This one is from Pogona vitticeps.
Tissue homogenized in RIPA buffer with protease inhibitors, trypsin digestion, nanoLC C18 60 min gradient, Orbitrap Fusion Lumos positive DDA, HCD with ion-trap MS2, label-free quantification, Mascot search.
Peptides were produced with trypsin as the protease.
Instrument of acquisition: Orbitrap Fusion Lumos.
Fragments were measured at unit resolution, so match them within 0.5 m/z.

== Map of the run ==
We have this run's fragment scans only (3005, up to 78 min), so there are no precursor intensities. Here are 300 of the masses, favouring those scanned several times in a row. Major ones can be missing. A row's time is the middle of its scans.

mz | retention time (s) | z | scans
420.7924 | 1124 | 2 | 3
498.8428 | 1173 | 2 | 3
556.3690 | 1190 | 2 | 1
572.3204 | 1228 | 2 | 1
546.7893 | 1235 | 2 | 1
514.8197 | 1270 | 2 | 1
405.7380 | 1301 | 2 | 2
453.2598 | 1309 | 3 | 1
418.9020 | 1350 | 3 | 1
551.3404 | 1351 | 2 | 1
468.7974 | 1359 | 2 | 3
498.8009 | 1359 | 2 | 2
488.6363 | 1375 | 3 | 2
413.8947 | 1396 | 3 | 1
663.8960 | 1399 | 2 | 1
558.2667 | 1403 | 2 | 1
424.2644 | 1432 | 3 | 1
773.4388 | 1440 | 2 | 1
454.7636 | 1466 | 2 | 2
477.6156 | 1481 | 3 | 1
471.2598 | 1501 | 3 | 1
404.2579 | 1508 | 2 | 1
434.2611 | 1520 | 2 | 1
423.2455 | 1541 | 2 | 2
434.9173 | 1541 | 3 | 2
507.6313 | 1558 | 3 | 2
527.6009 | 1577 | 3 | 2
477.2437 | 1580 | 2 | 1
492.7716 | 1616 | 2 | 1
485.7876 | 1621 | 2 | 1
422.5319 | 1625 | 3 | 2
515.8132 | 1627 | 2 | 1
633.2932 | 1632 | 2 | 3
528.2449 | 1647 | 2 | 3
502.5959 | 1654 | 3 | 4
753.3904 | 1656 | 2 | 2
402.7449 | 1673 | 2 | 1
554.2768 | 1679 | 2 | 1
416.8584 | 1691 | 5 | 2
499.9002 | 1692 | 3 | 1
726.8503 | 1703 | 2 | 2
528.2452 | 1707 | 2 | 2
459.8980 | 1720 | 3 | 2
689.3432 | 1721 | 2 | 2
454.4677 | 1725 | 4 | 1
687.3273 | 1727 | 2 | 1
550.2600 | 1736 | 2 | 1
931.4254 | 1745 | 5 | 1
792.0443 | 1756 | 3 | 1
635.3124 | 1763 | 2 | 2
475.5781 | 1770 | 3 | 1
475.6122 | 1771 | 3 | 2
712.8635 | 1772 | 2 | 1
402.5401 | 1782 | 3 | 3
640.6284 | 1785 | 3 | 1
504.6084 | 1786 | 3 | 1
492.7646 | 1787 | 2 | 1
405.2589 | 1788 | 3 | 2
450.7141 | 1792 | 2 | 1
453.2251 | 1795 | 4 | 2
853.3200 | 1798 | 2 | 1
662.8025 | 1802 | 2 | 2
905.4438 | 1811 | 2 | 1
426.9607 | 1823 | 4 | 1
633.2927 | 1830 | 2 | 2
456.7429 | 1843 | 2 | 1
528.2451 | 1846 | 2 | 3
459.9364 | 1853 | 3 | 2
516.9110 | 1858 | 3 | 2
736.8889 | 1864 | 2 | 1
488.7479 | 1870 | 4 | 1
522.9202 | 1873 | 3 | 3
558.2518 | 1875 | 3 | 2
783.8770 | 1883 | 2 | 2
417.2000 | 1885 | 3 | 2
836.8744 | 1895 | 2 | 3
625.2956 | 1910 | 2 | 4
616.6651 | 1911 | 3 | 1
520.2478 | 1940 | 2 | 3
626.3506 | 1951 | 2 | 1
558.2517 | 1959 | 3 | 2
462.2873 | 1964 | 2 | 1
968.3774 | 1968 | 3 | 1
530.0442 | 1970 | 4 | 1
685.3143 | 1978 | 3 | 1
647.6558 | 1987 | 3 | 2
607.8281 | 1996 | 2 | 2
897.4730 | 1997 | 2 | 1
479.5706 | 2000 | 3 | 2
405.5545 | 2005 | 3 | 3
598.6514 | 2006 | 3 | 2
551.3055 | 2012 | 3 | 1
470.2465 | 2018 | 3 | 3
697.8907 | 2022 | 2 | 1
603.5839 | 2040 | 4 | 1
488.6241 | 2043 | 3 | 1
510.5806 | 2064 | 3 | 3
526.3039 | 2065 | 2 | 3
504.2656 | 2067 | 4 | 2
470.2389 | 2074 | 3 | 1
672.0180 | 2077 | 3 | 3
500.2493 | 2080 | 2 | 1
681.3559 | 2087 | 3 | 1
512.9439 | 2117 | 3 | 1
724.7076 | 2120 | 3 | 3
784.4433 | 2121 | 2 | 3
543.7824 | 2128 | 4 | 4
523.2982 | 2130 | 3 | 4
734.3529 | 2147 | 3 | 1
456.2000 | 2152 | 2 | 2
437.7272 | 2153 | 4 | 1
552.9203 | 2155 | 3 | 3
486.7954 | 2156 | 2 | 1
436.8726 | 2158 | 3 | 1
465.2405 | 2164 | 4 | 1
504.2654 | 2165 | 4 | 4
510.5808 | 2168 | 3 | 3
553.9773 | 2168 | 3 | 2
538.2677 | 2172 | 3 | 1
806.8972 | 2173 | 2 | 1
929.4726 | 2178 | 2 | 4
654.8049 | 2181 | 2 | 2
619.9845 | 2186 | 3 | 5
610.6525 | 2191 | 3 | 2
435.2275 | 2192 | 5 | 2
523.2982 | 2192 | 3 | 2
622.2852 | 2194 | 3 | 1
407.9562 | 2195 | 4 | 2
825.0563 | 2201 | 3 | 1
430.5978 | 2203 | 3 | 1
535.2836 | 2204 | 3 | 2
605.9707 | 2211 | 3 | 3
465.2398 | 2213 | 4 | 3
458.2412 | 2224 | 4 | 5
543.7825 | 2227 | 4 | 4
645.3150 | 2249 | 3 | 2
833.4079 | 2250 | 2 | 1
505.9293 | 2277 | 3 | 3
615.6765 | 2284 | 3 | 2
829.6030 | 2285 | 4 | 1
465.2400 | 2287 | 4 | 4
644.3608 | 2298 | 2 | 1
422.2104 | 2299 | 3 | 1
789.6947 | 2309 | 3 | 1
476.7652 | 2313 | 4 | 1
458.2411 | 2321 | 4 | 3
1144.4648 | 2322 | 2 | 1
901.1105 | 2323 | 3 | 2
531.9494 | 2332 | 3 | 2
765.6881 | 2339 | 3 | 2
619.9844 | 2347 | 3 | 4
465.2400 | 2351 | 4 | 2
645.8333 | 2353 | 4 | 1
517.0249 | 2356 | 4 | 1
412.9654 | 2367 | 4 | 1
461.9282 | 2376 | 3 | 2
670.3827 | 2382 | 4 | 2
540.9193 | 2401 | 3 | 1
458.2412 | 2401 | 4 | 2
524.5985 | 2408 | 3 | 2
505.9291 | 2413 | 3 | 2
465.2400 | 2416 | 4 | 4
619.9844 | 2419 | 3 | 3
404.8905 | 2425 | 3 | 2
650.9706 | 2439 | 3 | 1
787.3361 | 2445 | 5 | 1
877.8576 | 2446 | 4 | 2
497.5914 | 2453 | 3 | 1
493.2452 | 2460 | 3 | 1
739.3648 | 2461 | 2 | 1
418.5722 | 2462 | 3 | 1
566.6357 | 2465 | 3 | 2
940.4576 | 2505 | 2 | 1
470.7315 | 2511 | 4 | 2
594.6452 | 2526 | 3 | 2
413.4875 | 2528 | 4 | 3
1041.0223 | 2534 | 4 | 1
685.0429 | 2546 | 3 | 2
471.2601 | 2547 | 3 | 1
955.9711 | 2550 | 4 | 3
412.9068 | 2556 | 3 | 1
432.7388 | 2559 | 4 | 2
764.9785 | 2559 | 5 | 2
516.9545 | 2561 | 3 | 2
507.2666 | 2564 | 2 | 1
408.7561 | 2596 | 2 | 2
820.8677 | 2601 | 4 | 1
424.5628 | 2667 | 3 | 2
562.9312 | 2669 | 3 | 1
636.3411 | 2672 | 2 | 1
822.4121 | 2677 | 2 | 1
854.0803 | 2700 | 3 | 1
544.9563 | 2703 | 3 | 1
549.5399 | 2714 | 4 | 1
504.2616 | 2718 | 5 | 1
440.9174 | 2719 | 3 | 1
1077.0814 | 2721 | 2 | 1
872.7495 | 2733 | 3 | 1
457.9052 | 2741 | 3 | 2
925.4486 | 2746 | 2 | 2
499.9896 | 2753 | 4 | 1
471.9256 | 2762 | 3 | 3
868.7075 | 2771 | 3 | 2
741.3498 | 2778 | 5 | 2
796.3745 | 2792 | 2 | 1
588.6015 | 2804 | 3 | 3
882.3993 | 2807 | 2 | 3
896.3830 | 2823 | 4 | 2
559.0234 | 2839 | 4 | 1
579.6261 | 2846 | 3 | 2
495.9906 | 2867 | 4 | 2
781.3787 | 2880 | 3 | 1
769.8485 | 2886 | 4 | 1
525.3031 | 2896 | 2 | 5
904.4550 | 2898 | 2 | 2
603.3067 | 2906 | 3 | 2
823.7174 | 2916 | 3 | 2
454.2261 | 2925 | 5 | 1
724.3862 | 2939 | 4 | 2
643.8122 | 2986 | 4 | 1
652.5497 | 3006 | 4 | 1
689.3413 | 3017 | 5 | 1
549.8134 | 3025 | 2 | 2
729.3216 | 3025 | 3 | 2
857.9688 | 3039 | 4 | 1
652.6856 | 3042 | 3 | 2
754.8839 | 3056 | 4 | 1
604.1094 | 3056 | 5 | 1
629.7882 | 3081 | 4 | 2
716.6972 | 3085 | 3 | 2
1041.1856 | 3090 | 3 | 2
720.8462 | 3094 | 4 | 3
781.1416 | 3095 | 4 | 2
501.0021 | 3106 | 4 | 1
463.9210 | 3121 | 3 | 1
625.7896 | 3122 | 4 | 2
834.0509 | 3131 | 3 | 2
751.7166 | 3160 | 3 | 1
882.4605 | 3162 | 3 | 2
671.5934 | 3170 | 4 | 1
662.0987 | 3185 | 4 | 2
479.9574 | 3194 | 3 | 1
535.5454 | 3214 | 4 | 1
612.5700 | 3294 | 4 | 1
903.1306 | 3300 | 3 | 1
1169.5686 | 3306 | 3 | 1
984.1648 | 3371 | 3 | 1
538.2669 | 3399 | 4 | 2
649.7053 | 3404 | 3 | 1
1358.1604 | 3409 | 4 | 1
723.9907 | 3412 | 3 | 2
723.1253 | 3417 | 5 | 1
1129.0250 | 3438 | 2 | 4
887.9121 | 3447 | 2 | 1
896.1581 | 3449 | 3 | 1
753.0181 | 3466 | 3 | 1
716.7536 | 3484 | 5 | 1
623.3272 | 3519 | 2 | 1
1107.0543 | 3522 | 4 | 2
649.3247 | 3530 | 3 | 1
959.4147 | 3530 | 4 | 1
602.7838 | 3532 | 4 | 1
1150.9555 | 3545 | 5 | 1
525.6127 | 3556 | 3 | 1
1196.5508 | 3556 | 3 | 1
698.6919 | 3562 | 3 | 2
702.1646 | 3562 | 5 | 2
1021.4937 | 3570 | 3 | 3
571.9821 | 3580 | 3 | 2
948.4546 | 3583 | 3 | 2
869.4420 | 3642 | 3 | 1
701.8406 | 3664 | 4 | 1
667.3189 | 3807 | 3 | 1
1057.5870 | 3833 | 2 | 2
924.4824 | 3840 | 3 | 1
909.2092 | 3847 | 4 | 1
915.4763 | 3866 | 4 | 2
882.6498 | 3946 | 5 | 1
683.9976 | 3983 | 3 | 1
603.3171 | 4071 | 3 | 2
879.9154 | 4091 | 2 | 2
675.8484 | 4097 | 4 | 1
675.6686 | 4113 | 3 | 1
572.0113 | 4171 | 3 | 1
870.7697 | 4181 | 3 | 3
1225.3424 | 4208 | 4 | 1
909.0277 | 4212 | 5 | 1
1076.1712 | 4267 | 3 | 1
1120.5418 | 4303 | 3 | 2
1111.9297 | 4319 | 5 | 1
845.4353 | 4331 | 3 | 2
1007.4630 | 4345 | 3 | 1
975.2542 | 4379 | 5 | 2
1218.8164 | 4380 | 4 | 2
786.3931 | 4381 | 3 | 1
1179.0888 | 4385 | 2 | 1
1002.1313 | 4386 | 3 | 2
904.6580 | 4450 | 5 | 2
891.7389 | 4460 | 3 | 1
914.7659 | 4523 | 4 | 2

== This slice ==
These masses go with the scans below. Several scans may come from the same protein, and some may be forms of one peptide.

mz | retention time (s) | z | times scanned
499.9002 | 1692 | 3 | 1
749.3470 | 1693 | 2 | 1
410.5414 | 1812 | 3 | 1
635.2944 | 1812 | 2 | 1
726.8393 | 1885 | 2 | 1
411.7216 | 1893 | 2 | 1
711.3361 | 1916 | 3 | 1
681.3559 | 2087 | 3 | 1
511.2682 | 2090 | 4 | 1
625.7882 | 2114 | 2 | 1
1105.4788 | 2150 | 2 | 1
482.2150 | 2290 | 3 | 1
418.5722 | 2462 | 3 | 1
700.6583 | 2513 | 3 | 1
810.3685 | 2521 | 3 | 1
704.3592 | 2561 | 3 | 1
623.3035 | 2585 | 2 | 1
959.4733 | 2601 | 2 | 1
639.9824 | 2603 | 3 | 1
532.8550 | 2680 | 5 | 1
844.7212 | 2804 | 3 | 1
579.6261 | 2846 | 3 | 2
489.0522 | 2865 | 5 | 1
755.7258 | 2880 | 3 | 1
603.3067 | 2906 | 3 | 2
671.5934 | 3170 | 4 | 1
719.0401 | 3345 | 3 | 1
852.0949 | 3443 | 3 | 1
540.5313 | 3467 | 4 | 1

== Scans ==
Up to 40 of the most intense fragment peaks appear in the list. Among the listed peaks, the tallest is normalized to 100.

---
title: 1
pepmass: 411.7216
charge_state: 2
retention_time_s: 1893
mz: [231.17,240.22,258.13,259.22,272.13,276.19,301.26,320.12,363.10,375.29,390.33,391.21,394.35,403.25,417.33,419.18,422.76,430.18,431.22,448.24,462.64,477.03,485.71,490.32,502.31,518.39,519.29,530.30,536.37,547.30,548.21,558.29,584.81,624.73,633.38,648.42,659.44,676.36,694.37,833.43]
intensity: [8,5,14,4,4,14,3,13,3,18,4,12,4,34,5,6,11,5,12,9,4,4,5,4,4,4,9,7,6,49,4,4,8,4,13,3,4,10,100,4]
Fragment assignments: y3 = 375.29 | y4 = 490.32 | y5 = 547.30 | y6 = 694.37 | b4 = 448.24 | b6 = 676.36 | b4-H2O = 430.18 | b4-NH3 = 431.22 | b6-NH3 = 659.44 | a5 = 519.29 | a6 = 648.42 | y2-H2O or b2-H2O = 258.13 | y2 or b2 = 276.19 | y5 M+1 = 548.21
Suggested sequence: KFGDVEK
Posterior probability: 99%

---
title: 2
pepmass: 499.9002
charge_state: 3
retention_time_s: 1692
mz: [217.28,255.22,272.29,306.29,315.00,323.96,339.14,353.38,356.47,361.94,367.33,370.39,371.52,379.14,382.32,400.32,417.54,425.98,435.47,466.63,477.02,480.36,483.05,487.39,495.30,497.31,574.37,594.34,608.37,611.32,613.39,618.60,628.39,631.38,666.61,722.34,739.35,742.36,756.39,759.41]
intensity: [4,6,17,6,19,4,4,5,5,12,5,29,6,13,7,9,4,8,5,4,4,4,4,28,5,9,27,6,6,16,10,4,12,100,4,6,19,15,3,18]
Fragment assignments: y2 = 272.29 | y3 = 400.32 | y4 = 487.39 | y5 = 574.37 | y6 = 631.38 | y7 = 759.41 | b4 = 497.31 | b5 = 611.32 | b5^2 = 306.29 | b6 = 739.35 | b6^2 = 370.39 | y2-NH3 = 255.22 | y6-H2O = 613.39 | b5-NH3 = 594.34 | b6-NH3 = 722.34 | a2 = 217.28
Suggested sequence: MLHDNQQGSSQPR
Posterior probability: 99%

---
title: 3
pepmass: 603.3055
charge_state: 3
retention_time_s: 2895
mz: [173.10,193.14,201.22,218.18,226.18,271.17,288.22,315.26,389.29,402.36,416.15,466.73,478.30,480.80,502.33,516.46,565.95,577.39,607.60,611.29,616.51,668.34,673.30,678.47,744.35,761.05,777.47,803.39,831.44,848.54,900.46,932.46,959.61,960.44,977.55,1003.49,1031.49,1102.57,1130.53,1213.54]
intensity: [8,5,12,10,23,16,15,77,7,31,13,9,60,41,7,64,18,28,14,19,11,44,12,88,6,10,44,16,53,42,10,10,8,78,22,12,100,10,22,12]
Fragment assignments: y2 = 218.18 | y3 = 315.26 | y4 = 478.30 | y5 = 577.39 | y6 = 678.47 | y7 = 777.47 | y7^2 = 389.29 | y8 = 848.54 | y9 = 977.55 | y14^2 = 761.05 | b2 = 288.22 | b3^2 = 193.14 | b5 = 611.29 | b6 = 668.34 | b7 = 831.44 | b8 = 960.44 | b8^2 = 480.80 | b9 = 1031.49 | b9^2 = 516.46 | b10 = 1130.53 | b10^2 = 565.95 | b11^2 = 616.51 | y2-NH3 = 201.22 | b2-NH3 = 271.17 | b11-H2O = 1213.54 | b11-H2O^2 = 607.60 | a7 = 803.39 | a8 = 932.46 | a10 = 1102.57
Suggested sequence: MRPPEGYEAVTVYPKA
Posterior probability: 99%

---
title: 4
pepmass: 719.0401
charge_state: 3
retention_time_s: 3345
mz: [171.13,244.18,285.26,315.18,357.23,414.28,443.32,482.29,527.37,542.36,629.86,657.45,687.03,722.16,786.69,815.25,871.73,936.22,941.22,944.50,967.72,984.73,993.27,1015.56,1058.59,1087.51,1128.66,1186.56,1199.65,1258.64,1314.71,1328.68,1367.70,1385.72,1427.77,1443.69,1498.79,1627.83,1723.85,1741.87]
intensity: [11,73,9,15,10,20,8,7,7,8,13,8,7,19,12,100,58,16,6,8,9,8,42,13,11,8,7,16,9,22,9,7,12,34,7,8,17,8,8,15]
Fragment assignments: y2 = 244.18 | y3 = 315.18 | y4 = 443.32 | y5 = 542.36 | y6 = 657.45 | y9 = 1058.59 | y11 = 1258.64 | y13^2 = 722.16 | y14^2 = 786.69 | y15^2 = 815.25 | y16 = 1741.87 | y16^2 = 871.73 | y17^2 = 936.22 | y18^2 = 993.27 | b2 = 171.13 | b3 = 285.26 | b4 = 414.28 | b5 = 527.37 | b7^2 = 357.23 | b13 = 1385.72 | b14 = 1498.79 | y16-H2O = 1723.85 | b13-H2O = 1367.70
Suggested sequence: AVNELGEAIAEC[+57.0215]KLDVKAPQ
Posterior probability: 99%

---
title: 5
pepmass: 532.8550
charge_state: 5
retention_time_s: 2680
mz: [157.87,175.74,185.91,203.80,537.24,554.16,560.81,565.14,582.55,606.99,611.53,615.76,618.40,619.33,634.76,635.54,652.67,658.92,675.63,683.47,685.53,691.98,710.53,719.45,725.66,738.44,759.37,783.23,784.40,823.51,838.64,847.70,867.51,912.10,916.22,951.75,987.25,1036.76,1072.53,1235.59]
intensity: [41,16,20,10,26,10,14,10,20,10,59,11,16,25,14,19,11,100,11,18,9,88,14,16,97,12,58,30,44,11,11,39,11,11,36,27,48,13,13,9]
Fragment assignments: y5 = 683.47 | y6 = 784.40 | y8 = 1072.53 | y9 = 1235.59 | y9^2 = 618.40 | y12^2 = 783.23 | y13^2 = 847.70 | y14^2 = 916.22 | y15^2 = 951.75 | y15^3 = 634.76 | y16^2 = 987.25 | y17^2 = 1036.76 | b8 = 759.37
Suggested sequence: ALDSTTVAAHESEIYC[+57.0215]KTC[+57.0215]YGRK
Posterior probability: 99%

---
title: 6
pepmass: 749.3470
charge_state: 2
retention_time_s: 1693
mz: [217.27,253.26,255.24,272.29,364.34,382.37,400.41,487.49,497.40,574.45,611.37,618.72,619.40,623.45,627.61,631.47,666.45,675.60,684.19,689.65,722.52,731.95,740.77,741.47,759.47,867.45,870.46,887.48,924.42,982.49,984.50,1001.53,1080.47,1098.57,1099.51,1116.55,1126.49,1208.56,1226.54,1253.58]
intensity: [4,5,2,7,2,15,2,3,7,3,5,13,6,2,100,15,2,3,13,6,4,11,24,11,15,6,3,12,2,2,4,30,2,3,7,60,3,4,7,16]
Same neutral mass as scan 2, in a different charge state and at about the same time. Recurring here: scan 2's b4, b5, y2, y3, y4, y5, y6 and y7.
Fragment assignments: y2 = 272.29 | y3 = 400.41 | y4 = 487.49 | y5 = 574.45 | y6 = 631.47 | y7 = 759.47 | y8 = 887.48 | y9 = 1001.53 | y10 = 1116.55 | y11 = 1253.58 | y11^2 = 627.61 | y12^2 = 684.19 | b4 = 497.40 | b5 = 611.37 | b7 = 867.45 | b8 = 924.42 | b11 = 1226.54 | y2-NH3 = 255.24 | y7-H2O = 741.47 | y8-NH3 = 870.46 | y9-NH3 = 984.50 | y10-NH3 = 1099.51 | b3-H2O = 364.34 | b10-H2O = 1080.47 | b11-H2O = 1208.56 | a2 = 217.27 | b3 or y3-H2O = 382.37
Suggested sequence: MLHDNQQGSSQPR
Posterior probability: 99%

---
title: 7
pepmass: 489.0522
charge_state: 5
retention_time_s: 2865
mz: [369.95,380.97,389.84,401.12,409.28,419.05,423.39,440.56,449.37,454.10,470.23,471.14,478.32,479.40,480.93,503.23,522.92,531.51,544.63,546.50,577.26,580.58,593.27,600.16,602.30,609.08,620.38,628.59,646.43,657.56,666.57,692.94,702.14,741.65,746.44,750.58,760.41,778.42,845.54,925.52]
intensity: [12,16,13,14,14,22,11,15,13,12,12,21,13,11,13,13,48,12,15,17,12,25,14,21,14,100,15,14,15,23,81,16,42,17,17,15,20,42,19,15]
Fragment assignments: y6 = 746.44 | y7 = 845.54 | y9^2 = 522.92 | y10^2 = 580.58 | y11^2 = 609.08 | y12^2 = 666.57 | y13^2 = 702.14 | b4 = 409.28 | b6 = 577.26 | b8 = 778.42 | b8^2 = 389.84 | b9 = 925.52 | b8-H2O = 760.41 | b7-H2O or y18^3 = 646.43
Suggested sequence: GTIHPASNFNADGDAQVLRKAMK
Posterior probability: 99%

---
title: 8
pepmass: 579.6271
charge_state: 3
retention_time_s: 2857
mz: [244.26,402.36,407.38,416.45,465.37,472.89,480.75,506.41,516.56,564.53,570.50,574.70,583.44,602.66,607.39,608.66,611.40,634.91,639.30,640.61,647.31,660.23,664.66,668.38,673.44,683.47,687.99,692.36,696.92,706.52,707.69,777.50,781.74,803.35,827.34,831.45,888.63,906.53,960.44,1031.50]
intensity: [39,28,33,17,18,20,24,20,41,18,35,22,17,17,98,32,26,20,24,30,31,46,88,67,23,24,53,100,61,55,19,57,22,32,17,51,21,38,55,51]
Compared with scan 3, this peptide measures about 71.04 Da lighter. Recurring here: that scan's b5, b6, b7, b8, b8^2, b9 and b9^2. Moved by the same mass: that scan's y3 to 244.26 (y2 here), y4 to 407.38 (y3 here), y5 to 506.41 (y4 here), y6 to 607.39 (y5 here), y7 to 706.52 (y6 here).
Fragment assignments: y2 = 244.26 | y3 = 407.38 | y4 = 506.41 | y5 = 607.39 | y6 = 706.52 | y7 = 777.50 | y8 = 906.53 | y14^2 = 803.35 | b5 = 611.40 | b6 = 668.38 | b7 = 831.45 | b7^2 = 416.45 | b8 = 960.44 | b8^2 = 480.75 | b9 = 1031.50 | b9^2 = 516.56 | b4-NH3 = 465.37 | a5 = 583.44 | y6 M+1 = 707.69
Suggested sequence: MRPPEGYEAVTVYPK
Posterior probability: 99%

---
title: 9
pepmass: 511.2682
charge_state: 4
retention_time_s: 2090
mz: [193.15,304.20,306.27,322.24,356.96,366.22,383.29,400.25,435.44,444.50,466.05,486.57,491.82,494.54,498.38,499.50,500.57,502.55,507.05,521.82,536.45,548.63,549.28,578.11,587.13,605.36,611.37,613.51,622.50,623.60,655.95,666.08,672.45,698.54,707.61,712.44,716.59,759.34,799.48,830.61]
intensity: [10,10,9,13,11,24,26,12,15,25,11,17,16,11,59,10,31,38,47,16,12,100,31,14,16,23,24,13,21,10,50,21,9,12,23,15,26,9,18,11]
Fragment assignments: y3 = 383.29 | y4 = 498.38 | y5 = 611.37 | y5^2 = 306.27 | y6 = 712.44 | y6^2 = 356.96 | y7 = 799.48 | y7^2 = 400.25 | y9^2 = 486.57 | y10^2 = 521.82 | b3 = 322.24 | b6 = 672.45 | b7 = 759.34 | b9^2 = 500.57 | b10^2 = 536.45 | b11^2 = 587.13 | b12^2 = 622.50 | b13^2 = 666.08 | b14^2 = 716.59 | b16^2 = 830.61 | y3-NH3 = 366.22 | b3-H2O = 304.20 | b9-H2O^2 = 491.82 | b12-H2O^2 = 613.51 | b14-H2O^2 = 707.61 | b8^2 or b13^3 = 444.50 | p-H2O^4 = 507.05 | y4 M+1 = 499.50
Suggested sequence: SSFRHGSKLATASTIDHAR
Posterior probability: 99%

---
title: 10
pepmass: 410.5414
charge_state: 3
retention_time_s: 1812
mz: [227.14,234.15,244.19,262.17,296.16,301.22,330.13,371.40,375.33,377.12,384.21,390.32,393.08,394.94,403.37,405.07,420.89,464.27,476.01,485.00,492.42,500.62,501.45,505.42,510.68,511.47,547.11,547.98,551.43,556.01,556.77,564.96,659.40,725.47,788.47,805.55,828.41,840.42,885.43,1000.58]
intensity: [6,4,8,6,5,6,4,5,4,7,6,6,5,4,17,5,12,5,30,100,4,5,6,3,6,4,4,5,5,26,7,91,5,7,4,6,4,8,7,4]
Fragment assignments: y3 = 301.22 | y7 = 805.55 | y7^2 = 403.37 | y8^2 = 485.00 | y9^2 = 564.96 | b2 = 262.17 | y2-NH3 = 227.14 | y8-H2O^2 = 476.01 | y9-H2O^2 = 556.01 | a2 = 234.15
Suggested sequence: TC[+57.0215]YGRKYGPK
Posterior probability: 99%

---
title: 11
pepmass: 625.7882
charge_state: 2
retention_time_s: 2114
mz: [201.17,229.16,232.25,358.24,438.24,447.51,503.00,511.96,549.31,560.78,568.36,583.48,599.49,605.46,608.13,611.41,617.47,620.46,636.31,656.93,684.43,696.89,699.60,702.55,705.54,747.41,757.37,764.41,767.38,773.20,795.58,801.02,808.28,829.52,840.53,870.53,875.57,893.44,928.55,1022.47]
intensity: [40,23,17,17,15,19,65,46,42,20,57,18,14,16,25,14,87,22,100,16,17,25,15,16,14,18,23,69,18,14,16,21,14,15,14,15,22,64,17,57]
Fragment assignments: nothing assigned
Suggested sequence: no peptide assigned

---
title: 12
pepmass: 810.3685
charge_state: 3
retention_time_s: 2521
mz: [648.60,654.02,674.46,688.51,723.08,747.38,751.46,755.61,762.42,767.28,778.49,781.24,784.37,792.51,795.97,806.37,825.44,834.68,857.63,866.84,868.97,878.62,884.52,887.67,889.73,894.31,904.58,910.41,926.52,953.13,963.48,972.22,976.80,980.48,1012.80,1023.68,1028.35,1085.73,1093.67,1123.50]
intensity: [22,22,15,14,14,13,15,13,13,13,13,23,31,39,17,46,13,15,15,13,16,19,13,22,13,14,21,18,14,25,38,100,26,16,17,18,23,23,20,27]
Fragment assignments: y8 = 963.48 | y9 = 1123.50 | y14^2 = 878.62 | y17^2 = 1093.67 | b5 = 674.46 | b10^2 = 654.02 | b15^2 = 972.22 | b16^2 = 1028.35 | b17^2 = 1085.73
Suggested sequence: DKHRHPEC[+57.0215]FVC[+57.0215]SDC[+57.0215]NINLK
Posterior probability: 90%

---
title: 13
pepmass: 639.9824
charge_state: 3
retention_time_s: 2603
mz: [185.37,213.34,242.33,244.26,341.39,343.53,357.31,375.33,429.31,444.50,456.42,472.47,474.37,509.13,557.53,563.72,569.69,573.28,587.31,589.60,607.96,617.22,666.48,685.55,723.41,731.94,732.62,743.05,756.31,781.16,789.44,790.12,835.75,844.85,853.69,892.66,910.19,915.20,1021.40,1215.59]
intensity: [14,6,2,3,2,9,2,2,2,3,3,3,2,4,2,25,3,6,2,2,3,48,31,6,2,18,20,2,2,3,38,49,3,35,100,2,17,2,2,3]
Fragment assignments: y3 = 375.33 | y4 = 472.47 | y6 = 685.55 | y6^2 = 343.53 | y8^2 = 444.50 | y9^2 = 509.13 | y10^2 = 573.28 | y11^2 = 617.22 | y12^2 = 666.48 | y13^2 = 731.94 | y14^2 = 789.44 | y15^2 = 853.69 | y16^2 = 910.19 | b2 = 213.34 | b3 = 341.39 | b4 = 456.42 | y3-H2O = 357.31 | y11-H2O^2 = 607.96 | a2 = 185.37
Suggested sequence: VLQDMVSEESDGRPVTR
Posterior probability: 99%

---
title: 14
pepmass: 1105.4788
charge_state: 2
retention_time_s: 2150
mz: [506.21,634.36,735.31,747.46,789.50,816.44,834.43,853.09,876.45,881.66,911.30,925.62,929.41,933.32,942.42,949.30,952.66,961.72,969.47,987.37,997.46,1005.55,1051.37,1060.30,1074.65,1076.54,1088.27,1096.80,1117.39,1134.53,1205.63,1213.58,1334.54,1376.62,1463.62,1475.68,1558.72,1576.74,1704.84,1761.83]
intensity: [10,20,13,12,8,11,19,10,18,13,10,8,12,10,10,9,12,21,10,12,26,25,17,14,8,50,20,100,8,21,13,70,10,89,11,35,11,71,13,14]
Fragment assignments: y6 = 747.46 | y7 = 876.45 | y8 = 1005.55 | y9 = 1076.54 | y10 = 1213.58 | y11 = 1376.62 | y12 = 1475.68 | y13 = 1576.74 | y15 = 1761.83 | y15^2 = 881.66 | y16^2 = 961.72 | b7 = 735.31 | b8 = 834.43 | b9 = 997.46 | b10 = 1134.53 | b11 = 1205.63 | b12 = 1334.54 | b13 = 1463.62 | y16-H2O^2 = 952.66 | b8-H2O = 816.44 | a9 = 969.47 | b5 or y4 = 506.21 | y5 or b6 = 634.36 | y14^2 or b15^2 = 853.09 | b14-H2O or y13-H2O = 1558.72 | y14 or b15 = 1704.84 | p-H2O^2 = 1096.80
Suggested sequence: C[+57.0215]GAC[+57.0215]GKTVYHAEEIQC[+57.0215]NGR
Posterior probability: 99%

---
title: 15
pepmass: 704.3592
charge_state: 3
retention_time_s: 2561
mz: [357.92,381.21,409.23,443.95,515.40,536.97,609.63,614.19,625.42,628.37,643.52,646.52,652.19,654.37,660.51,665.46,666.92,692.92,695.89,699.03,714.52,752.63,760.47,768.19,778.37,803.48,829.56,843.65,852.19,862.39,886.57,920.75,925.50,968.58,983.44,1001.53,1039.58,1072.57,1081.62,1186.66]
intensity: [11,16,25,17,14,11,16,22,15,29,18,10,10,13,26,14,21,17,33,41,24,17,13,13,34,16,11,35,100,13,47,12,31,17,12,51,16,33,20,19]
Compared with scan 7, this peptide measures about 330.17 Da lighter. The peaks in common include that scan's b4, b8 and b9. Moved by the same mass, divided by the ion's charge: that scan's y7 to 515.40 (y4 here), y9^2 to 357.92 (y6^2 here), y11^2 to 443.95 (y8^2 here), y13^2 to 536.97 (y10^2 here).
Fragment assignments: y4 = 515.40 | y5 = 643.52 | y6 = 714.52 | y6^2 = 357.92 | y7 = 829.56 | y8 = 886.57 | y8^2 = 443.95 | y9 = 1001.53 | y10 = 1072.57 | y10^2 = 536.97 | y11 = 1186.66 | y14^2 = 768.19 | y15^2 = 803.48 | y16^2 = 852.19 | y17^2 = 920.75 | y17^3 = 614.19 | b4 = 409.23 | b8 = 778.37 | b9 = 925.50 | b10 = 1039.58 | y5-H2O = 625.42 | b8-H2O = 760.47
Suggested sequence: GTIHPASNFNADGDAQVLRK
Posterior probability: 99%

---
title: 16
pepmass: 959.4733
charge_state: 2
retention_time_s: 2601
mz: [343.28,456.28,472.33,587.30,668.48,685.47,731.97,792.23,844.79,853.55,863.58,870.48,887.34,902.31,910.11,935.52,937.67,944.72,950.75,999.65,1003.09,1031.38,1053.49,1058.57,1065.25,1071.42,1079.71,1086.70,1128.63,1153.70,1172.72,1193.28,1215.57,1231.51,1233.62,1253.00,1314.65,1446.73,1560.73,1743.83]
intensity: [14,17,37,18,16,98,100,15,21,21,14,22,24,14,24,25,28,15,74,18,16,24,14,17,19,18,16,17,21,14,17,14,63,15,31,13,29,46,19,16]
The same neutral mass as scan 13, in a different charge state and at about the same time. Shared peaks include that scan's b4, y4, y6, y13^2, y15^2 and y16^2.
Fragment assignments: y4 = 472.33 | y6 = 685.47 | y13^2 = 731.97 | y15^2 = 853.55 | y16^2 = 910.11 | b4 = 456.28 | b5 = 587.30 | b9 = 1031.38 | b11 = 1233.62 | b13 = 1446.73 | b16 = 1743.83 | y8-NH3 = 870.48 | y10-NH3 = 1128.63 | y12-NH3 = 1314.65 | y14-NH3 = 1560.73 | b6-H2O or y6-NH3 = 668.48 | b11-H2O or y11-NH3 = 1215.57 | p-H2O^2 = 950.75
Suggested sequence: VLQDMVSEESDGRPVTR
Posterior probability: 99%

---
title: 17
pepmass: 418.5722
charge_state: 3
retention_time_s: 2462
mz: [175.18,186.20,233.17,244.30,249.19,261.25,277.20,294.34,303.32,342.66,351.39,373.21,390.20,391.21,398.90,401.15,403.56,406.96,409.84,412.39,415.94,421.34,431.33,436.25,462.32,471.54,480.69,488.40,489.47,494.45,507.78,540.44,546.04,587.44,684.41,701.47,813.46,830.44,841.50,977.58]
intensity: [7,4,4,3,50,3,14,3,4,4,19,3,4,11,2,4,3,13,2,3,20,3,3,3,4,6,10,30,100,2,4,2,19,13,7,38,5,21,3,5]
Fragment assignments: y1 = 175.18 | y2 = 303.32 | y3 = 431.33 | y4 = 488.40 | y5 = 587.44 | y5^2 = 294.34 | y6 = 701.47 | y6^2 = 351.39 | y7 = 830.44 | y7^2 = 415.94 | y8 = 977.58 | y8^2 = 489.47 | y9^2 = 546.04 | b2 = 277.20 | b7^2 = 412.39 | b9^2 = 540.44 | y6-NH3 = 684.41 | y7-NH3 = 813.46 | y7-H2O^2 = 406.96 | a2 = 249.19 | y8-H2O^2 or y8-NH3^2 = 480.69
Suggested sequence: YIFENVGKKR
Posterior probability: 99%

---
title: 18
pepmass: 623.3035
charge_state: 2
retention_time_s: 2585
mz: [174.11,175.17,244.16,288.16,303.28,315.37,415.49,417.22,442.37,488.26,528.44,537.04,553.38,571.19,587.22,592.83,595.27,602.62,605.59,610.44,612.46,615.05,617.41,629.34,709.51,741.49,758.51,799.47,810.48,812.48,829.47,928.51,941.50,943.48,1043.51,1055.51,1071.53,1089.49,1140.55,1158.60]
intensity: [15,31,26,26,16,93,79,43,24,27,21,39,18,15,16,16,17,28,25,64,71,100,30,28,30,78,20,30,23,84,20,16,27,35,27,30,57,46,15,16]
Fragment assignments: y1 = 175.17 | y2 = 303.28 | y5 = 629.34 | y5^2 = 315.37 | y6 = 758.51 | y7 = 829.47 | y7^2 = 415.49 | y9^2 = 537.04 | b1 = 174.11 | b2 = 288.16 | b3 = 417.22 | b4 = 488.26 | b5 = 617.41 | b8 = 943.48 | b9 = 1071.53 | y3-NH3 = 442.37 | y5-NH3 = 612.46 | y6-NH3 = 741.49 | y7-NH3 = 812.48 | y8-NH3 = 941.50 | y9-NH3 = 1055.51 | a9 = 1043.51
Suggested sequence: [+42.0106]-MNEAEGLRQR
Posterior probability: 99%

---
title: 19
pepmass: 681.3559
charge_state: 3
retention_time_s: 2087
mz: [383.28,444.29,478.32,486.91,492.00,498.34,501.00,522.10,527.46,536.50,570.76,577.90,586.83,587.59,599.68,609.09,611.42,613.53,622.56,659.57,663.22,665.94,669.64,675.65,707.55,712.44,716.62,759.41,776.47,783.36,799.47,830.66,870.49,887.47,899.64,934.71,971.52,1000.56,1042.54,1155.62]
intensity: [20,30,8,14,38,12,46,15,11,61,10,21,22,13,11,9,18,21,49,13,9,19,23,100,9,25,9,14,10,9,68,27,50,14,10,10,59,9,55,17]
The same neutral mass as scan 9, at another charge and at about the same time. Shared peaks include scan 9's b14^2, b16^2, y3, y4, y5, y6, y7 and y10^2.
Fragment assignments: y3 = 383.28 | y4 = 498.34 | y5 = 611.42 | y6 = 712.44 | y7 = 799.47 | y8 = 870.49 | y9 = 971.52 | y10 = 1042.54 | y10^2 = 522.10 | y11 = 1155.62 | y15^2 = 783.36 | b4 = 478.32 | b7 = 759.41 | b8 = 887.47 | b9 = 1000.56 | b9^2 = 501.00 | b10^2 = 536.50 | b11^2 = 586.83 | b12^2 = 622.56 | b13^2 = 665.94 | b14^2 = 716.62 | b16^2 = 830.66 | b9-H2O^2 = 492.00 | b10-H2O^2 = 527.46 | b11-H2O^2 = 577.90 | b12-H2O^2 = 613.53 | b14-H2O^2 = 707.55 | b8^2 or b13^3 = 444.29 | y17^2 or b18^2 = 934.71 | p-H2O^3 = 675.65
Suggested sequence: SSFRHGSKLATASTIDHAR
Posterior probability: 99%

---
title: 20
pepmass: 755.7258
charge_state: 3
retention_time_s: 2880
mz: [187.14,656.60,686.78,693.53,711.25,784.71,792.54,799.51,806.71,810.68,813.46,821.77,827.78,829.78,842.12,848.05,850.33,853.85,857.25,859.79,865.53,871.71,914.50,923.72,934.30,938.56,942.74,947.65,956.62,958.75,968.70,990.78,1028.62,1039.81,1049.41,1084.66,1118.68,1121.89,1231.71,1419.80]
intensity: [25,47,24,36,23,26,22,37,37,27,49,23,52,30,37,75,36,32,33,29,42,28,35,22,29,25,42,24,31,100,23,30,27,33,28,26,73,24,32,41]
Fragment assignments: y9 = 958.75 | y10 = 1118.68 | y11 = 1231.71 | y13 = 1419.80 | y15^2 = 810.68 | y16^2 = 853.85 | y19^2 = 990.78 | y20^3 = 693.53 | b17-H2O^2 = 865.53
Suggested sequence: STPSSVSTVSTIC[+57.0215]PTELKAATK
Posterior probability: 90%

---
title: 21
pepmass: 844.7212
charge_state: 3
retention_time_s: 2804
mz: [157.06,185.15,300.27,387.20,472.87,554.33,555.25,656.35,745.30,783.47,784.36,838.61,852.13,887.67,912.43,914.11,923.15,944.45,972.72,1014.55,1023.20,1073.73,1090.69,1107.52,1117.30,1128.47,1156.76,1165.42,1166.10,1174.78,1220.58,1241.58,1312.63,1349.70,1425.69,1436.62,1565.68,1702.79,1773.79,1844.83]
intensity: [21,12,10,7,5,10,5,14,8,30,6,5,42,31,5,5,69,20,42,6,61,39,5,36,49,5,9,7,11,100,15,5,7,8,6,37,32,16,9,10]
Compared with scan 5, this peptide measures about 128.10 Da lighter. Moved by the same mass, divided by the ion's charge: scan 5's y6 to 656.35 (y5 here), y8 to 944.45 (y7 here), y9 to 1107.52 (y8 here), y9^2 to 554.33 (y8^2 here), y13^2 to 783.47 (y12^2 here).
Fragment assignments: y5 = 656.35 | y7 = 944.45 | y7^2 = 472.87 | y8 = 1107.52 | y8^2 = 554.33 | y9 = 1220.58 | y10 = 1349.70 | y11 = 1436.62 | y12 = 1565.68 | y12^2 = 783.47 | y13 = 1702.79 | y13^2 = 852.13 | y14 = 1773.79 | y14^2 = 887.67 | y15 = 1844.83 | y15^2 = 923.15 | y16^2 = 972.72 | y17^2 = 1023.20 | y18^2 = 1073.73 | y19^2 = 1117.30 | y19^3 = 745.30 | y20^2 = 1174.78 | b2 = 185.15 | b3 = 300.27 | b4 = 387.20 | b13 = 1312.63 | b14 = 1425.69 | y15-H2O^2 = 914.11 | y1-H2O or a2 = 157.06
Suggested sequence: ALDSTTVAAHESEIYC[+57.0215]KTC[+57.0215]YGR
Posterior probability: 99%

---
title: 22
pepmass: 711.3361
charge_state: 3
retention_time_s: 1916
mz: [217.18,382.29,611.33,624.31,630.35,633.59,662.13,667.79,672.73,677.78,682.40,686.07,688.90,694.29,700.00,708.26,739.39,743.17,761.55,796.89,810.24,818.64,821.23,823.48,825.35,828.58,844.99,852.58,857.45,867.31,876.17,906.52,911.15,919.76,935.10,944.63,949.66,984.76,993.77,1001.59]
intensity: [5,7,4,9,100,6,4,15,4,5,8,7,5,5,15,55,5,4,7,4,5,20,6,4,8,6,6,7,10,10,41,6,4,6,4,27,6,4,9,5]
Compared with scan 6, the neutral mass is about 634.31 Da heavier. The peaks in common include scan 6's b5 and b7. Moved by the same mass, divided by the ion's charge: scan 6's y2 to 906.52 (y8 here), y11^2 to 944.63 (y17^2 here).
Fragment assignments: y8 = 906.52 | y12^2 = 633.59 | y14^2 = 761.55 | y15^2 = 818.64 | y16^2 = 876.17 | y17^2 = 944.63 | y17^3 = 630.35 | y18^3 = 667.79 | b3 = 382.29 | b5 = 611.33 | b6 = 739.39 | b7 = 867.31 | b18^2 = 993.77 | a2 = 217.18 | y12-H2O^2 or y17-H2O^3 = 624.31
Suggested sequence: MLHDNQQGSSQPRQSGSFK
Posterior probability: 99%

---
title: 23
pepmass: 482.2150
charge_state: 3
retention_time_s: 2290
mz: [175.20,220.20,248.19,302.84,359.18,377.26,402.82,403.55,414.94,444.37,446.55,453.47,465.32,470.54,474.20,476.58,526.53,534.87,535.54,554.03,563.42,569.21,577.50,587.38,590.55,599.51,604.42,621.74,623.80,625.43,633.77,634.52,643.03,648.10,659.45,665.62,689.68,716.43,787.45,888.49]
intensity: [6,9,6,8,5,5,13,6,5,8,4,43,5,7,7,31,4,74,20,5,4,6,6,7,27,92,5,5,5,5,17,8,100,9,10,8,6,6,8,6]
Fragment assignments: y1 = 175.20 | y4 = 604.42 | y6^2 = 402.82 | y7^2 = 453.47 | y8^2 = 534.87 | y9^2 = 599.51 | y10^2 = 643.03 | b2 = 248.19 | b3 = 377.26 | y3-NH3 = 474.20 | y4-NH3 = 587.38 | y7-H2O^2 = 444.37 | y9-H2O^2 = 590.55 | y10-H2O^2 = 633.77 | b3-H2O = 359.18 | a2 = 220.20 | y4^2 or y7^3 = 302.84 | p-H2O^3 = 476.58
Suggested sequence: C[+57.0215]SEYTAEIC[+57.0215]RR
Posterior probability: 99%

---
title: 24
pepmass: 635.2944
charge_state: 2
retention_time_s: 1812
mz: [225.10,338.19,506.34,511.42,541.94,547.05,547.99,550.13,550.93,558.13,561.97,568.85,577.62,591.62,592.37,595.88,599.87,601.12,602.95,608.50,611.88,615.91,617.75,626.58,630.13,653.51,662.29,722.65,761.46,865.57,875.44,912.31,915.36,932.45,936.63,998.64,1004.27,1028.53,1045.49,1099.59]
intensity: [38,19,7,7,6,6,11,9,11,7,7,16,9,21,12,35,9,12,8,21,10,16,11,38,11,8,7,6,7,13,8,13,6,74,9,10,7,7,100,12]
Fragment assignments: y4 = 506.34 | y5 = 662.29 | y6 = 761.46 | y7 = 875.44 | y8 = 932.45 | y9 = 1045.49 | b2 = 225.10 | b3 = 338.19 | b9^2 = 511.42 | b10^2 = 568.85 | y8-NH3 = 915.36 | y9-NH3 = 1028.53 | p-H2O^2 = 626.58
Suggested sequence: SHLGNVREQDD
Posterior probability: 99%

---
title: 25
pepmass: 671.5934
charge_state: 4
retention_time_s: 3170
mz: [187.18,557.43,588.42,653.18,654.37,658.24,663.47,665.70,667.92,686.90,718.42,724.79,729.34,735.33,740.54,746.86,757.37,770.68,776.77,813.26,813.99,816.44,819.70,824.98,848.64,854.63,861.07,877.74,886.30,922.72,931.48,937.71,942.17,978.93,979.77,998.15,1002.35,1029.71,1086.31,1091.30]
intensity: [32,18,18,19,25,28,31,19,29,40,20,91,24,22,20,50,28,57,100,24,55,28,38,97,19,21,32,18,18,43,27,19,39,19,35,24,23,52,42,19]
Fragment assignments: y4 = 557.43 | y5 = 658.24 | y6 = 729.34 | y7 = 816.44 | y8 = 931.48 | y10^2 = 588.42 | y16^2 = 922.72 | y17^2 = 978.93 | y17^3 = 653.18 | y18^2 = 1029.71 | y18^3 = 686.90 | y19^2 = 1086.31 | y19^3 = 724.79 | y21^3 = 776.77 | y13-H2O^2 = 735.33 | b12-NH3^2 or b12-H2O^2 = 654.37
Suggested sequence: NNQGVLTLSIRKPSPFDSATYSC[+57.0215]K
Posterior probability: 99%

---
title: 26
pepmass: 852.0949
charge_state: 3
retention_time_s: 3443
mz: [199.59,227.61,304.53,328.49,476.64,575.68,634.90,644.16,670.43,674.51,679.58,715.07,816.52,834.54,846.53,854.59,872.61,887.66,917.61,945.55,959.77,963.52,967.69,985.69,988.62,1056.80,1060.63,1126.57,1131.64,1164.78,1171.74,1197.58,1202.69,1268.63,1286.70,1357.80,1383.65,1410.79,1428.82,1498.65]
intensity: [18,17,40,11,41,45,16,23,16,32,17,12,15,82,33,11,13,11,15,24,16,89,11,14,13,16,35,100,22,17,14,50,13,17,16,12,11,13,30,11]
Fragment assignments: y2 = 304.53 | y4 = 476.64 | y5 = 575.68 | y6 = 674.51 | y7 = 834.54 | y8 = 963.52 | y9 = 1126.57 | y10 = 1197.58 | y11 = 1268.63 | y12 = 1383.65 | y13 = 1498.65 | y21^2 = 1164.78 | b3 = 328.49 | b8 = 872.61 | b9 = 985.69 | b10 = 1056.80 | b11 = 1171.74 | b12 = 1286.70 | b12^2 = 644.16 | b13 = 1357.80 | b13^2 = 679.58 | b14 = 1428.82 | b14^2 = 715.07 | y7-H2O = 816.52 | y8-H2O = 945.55 | b8-H2O = 854.59 | b9-H2O = 967.69 | y11^2 or b12-H2O^2 = 634.90 | b6 or b13-H2O^2 = 670.43 | p-H2O^3 = 846.53
Suggested sequence: ILTITKTTLADDAAYEC[+57.0215]VVGDER
Posterior probability: 99%

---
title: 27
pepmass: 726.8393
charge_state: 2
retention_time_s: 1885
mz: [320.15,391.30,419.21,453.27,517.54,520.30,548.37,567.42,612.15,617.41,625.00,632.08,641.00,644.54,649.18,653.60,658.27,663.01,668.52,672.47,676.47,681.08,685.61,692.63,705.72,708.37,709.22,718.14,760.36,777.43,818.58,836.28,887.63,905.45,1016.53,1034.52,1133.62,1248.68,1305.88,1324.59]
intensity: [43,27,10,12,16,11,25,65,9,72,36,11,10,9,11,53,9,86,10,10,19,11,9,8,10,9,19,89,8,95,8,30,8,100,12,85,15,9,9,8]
Fragment assignments: y4 = 520.30 | y5 = 617.41 | y6 = 777.43 | y7 = 905.45 | y7^2 = 453.27 | y8 = 1034.52 | y9 = 1133.62 | y9^2 = 567.42 | y10 = 1248.68 | y10^2 = 625.00 | y11^2 = 653.60 | b3 = 320.15 | b4 = 419.21 | b5 = 548.37 | b6 = 676.47 | b7 = 836.28 | y6-NH3 = 760.36 | y8-H2O = 1016.53 | y11-H2O^2 = 644.54 | b6-H2O = 658.27 | a4 = 391.30 | p-H2O^2 = 718.14
Suggested sequence: FGDVEKC[+57.0215]PRC[+57.0215]GK
Posterior probability: 99%

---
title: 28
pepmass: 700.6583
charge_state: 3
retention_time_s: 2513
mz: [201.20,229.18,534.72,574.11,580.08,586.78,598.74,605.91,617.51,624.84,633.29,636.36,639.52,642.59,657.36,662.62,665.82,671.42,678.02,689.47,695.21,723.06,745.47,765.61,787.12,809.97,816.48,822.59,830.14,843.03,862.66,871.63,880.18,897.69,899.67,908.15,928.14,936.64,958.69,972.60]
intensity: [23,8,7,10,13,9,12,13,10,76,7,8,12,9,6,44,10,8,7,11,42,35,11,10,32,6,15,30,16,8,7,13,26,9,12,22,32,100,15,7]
Fragment assignments: y8^2 = 534.72 | y11^2 = 723.06 | y12^2 = 787.12 | y13^2 = 822.59 | y14^3 = 586.78 | y15^2 = 908.15 | y15^3 = 605.91 | y16^2 = 936.64 | y16^3 = 624.84 | y17^3 = 662.62 | b2 = 229.18 | b8 = 816.48 | b11^2 = 598.74 | a2 = 201.20 | y10^2 or b17^3 = 642.59
Suggested sequence: DLGGNAKC[+57.0215]SEYTAEIC[+57.0215]RR
Posterior probability: 90%

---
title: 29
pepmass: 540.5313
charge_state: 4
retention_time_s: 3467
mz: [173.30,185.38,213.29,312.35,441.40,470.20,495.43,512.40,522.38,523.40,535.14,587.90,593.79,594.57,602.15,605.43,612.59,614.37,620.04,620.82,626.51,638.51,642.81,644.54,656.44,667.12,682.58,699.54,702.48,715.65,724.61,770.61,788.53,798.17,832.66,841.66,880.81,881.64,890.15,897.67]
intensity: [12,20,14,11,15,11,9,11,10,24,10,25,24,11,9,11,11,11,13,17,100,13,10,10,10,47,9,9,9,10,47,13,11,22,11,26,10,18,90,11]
Fragment assignments: y2 = 312.35 | y3 = 441.40 | y9^2 = 587.90 | y10^2 = 638.51 | y11^2 = 667.12 | y12^2 = 724.61 | y13^2 = 798.17 | y14^2 = 841.66 | y15^2 = 890.15 | y15^3 = 593.79 | b2 = 213.29
Suggested sequence: IVAPPSFDGTTMRFVVEHR
Posterior probability: 99%

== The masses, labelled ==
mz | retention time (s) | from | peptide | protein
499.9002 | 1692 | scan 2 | MLHDNQQGSSQPR | PDLIM3
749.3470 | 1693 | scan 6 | MLHDNQQGSSQPR | PDLIM3
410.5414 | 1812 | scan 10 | TC[+57.0215]YGRKYGPK | CSRP3
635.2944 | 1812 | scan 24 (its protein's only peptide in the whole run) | SHLGNVREQDD | PCNP (rests on one peptide)
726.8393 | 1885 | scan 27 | FGDVEKC[+57.0215]PRC[+57.0215]GK | CSRP3
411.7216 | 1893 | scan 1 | KFGDVEK | CSRP3
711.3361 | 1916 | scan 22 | MLHDNQQGSSQPRQSGSFK | PDLIM3
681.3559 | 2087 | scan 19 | SSFRHGSKLATASTIDHAR | MBP
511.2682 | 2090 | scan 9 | SSFRHGSKLATASTIDHAR | MBP
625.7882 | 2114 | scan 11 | unlabelled | -
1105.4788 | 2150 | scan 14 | C[+57.0215]GAC[+57.0215]GKTVYHAEEIQC[+57.0215]NGR | CSRP3
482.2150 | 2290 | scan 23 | C[+57.0215]SEYTAEIC[+57.0215]RR | IDH3A
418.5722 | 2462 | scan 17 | YIFENVGKKR | MYBPC2
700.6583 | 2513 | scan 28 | DLGGNAKC[+57.0215]SEYTAEIC[+57.0215]RR | IDH3A
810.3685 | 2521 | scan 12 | DKHRHPEC[+57.0215]FVC[+57.0215]SDC[+57.0215]NINLK | PDLIM3
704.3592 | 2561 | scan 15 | GTIHPASNFNADGDAQVLRK | ANXA6
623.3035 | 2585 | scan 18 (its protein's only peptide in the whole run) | [+42.0106]-MNEAEGLRQR | APMAP (rests on one peptide)
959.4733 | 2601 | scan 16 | VLQDMVSEESDGRPVTR | PDLIM3
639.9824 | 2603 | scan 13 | VLQDMVSEESDGRPVTR | PDLIM3
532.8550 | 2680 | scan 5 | ALDSTTVAAHESEIYC[+57.0215]KTC[+57.0215]YGRK | CSRP3
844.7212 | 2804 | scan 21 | ALDSTTVAAHESEIYC[+57.0215]KTC[+57.0215]YGR | CSRP3
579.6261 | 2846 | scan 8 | MRPPEGYEAVTVYPK | PDLIM3
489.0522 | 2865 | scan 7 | GTIHPASNFNADGDAQVLRKAMK | ANXA6
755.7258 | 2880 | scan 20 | STPSSVSTVSTIC[+57.0215]PTELKAATK | PDLIM3
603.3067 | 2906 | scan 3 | MRPPEGYEAVTVYPKA | PDLIM3
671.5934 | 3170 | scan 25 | NNQGVLTLSIRKPSPFDSATYSC[+57.0215]K | MYBPC2
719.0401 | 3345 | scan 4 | AVNELGEAIAEC[+57.0215]KLDVKAPQ | MYBPC2
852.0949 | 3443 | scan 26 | ILTITKTTLADDAAYEC[+57.0215]VVGDER | MYBPC2
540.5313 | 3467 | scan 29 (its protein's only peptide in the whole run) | IVAPPSFDGTTMRFVVEHR | C5H4orf54 (rests on one peptide)

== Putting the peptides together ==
- Scans 1, 5, 10, 14, 21 and 27: 6 peptides of Cysteine and glycine-rich protein 3 (CSRP3, A0A6J0SQ70). These scans cover residues 10-28, 43-69 and 114-126 of its 194 residues.
- Scans 2, 3, 6, 8, 12, 13, 16, 20 and 22: 7 peptides of PDZ and LIM domain protein 3 (PDLIM3, A0A6J0UD35). These scans cover residues 148-169, 236-271, 309-327 and 348-363 of its 363 residues.
- Scans 4, 17, 25 and 26: 4 peptides of Myosin-binding protein C, fast-type isoform X1 (MYBPC2, A0A6J0UT60). These scans cover residues 305-337 and 1100-1143 of its 1143 residues.
- Scans 7 and 15: 2 peptides of Annexin (ANXA6, A0A6J0UY67). These scans cover residues 355-377 of its 673 residues.
- Scans 23 and 28: 2 peptides of Isocitrate dehydrogenase [NAD] subunit, mitochondrial (IDH3A, A0A6J0T351). These scans cover residues 343-360 of its 365 residues.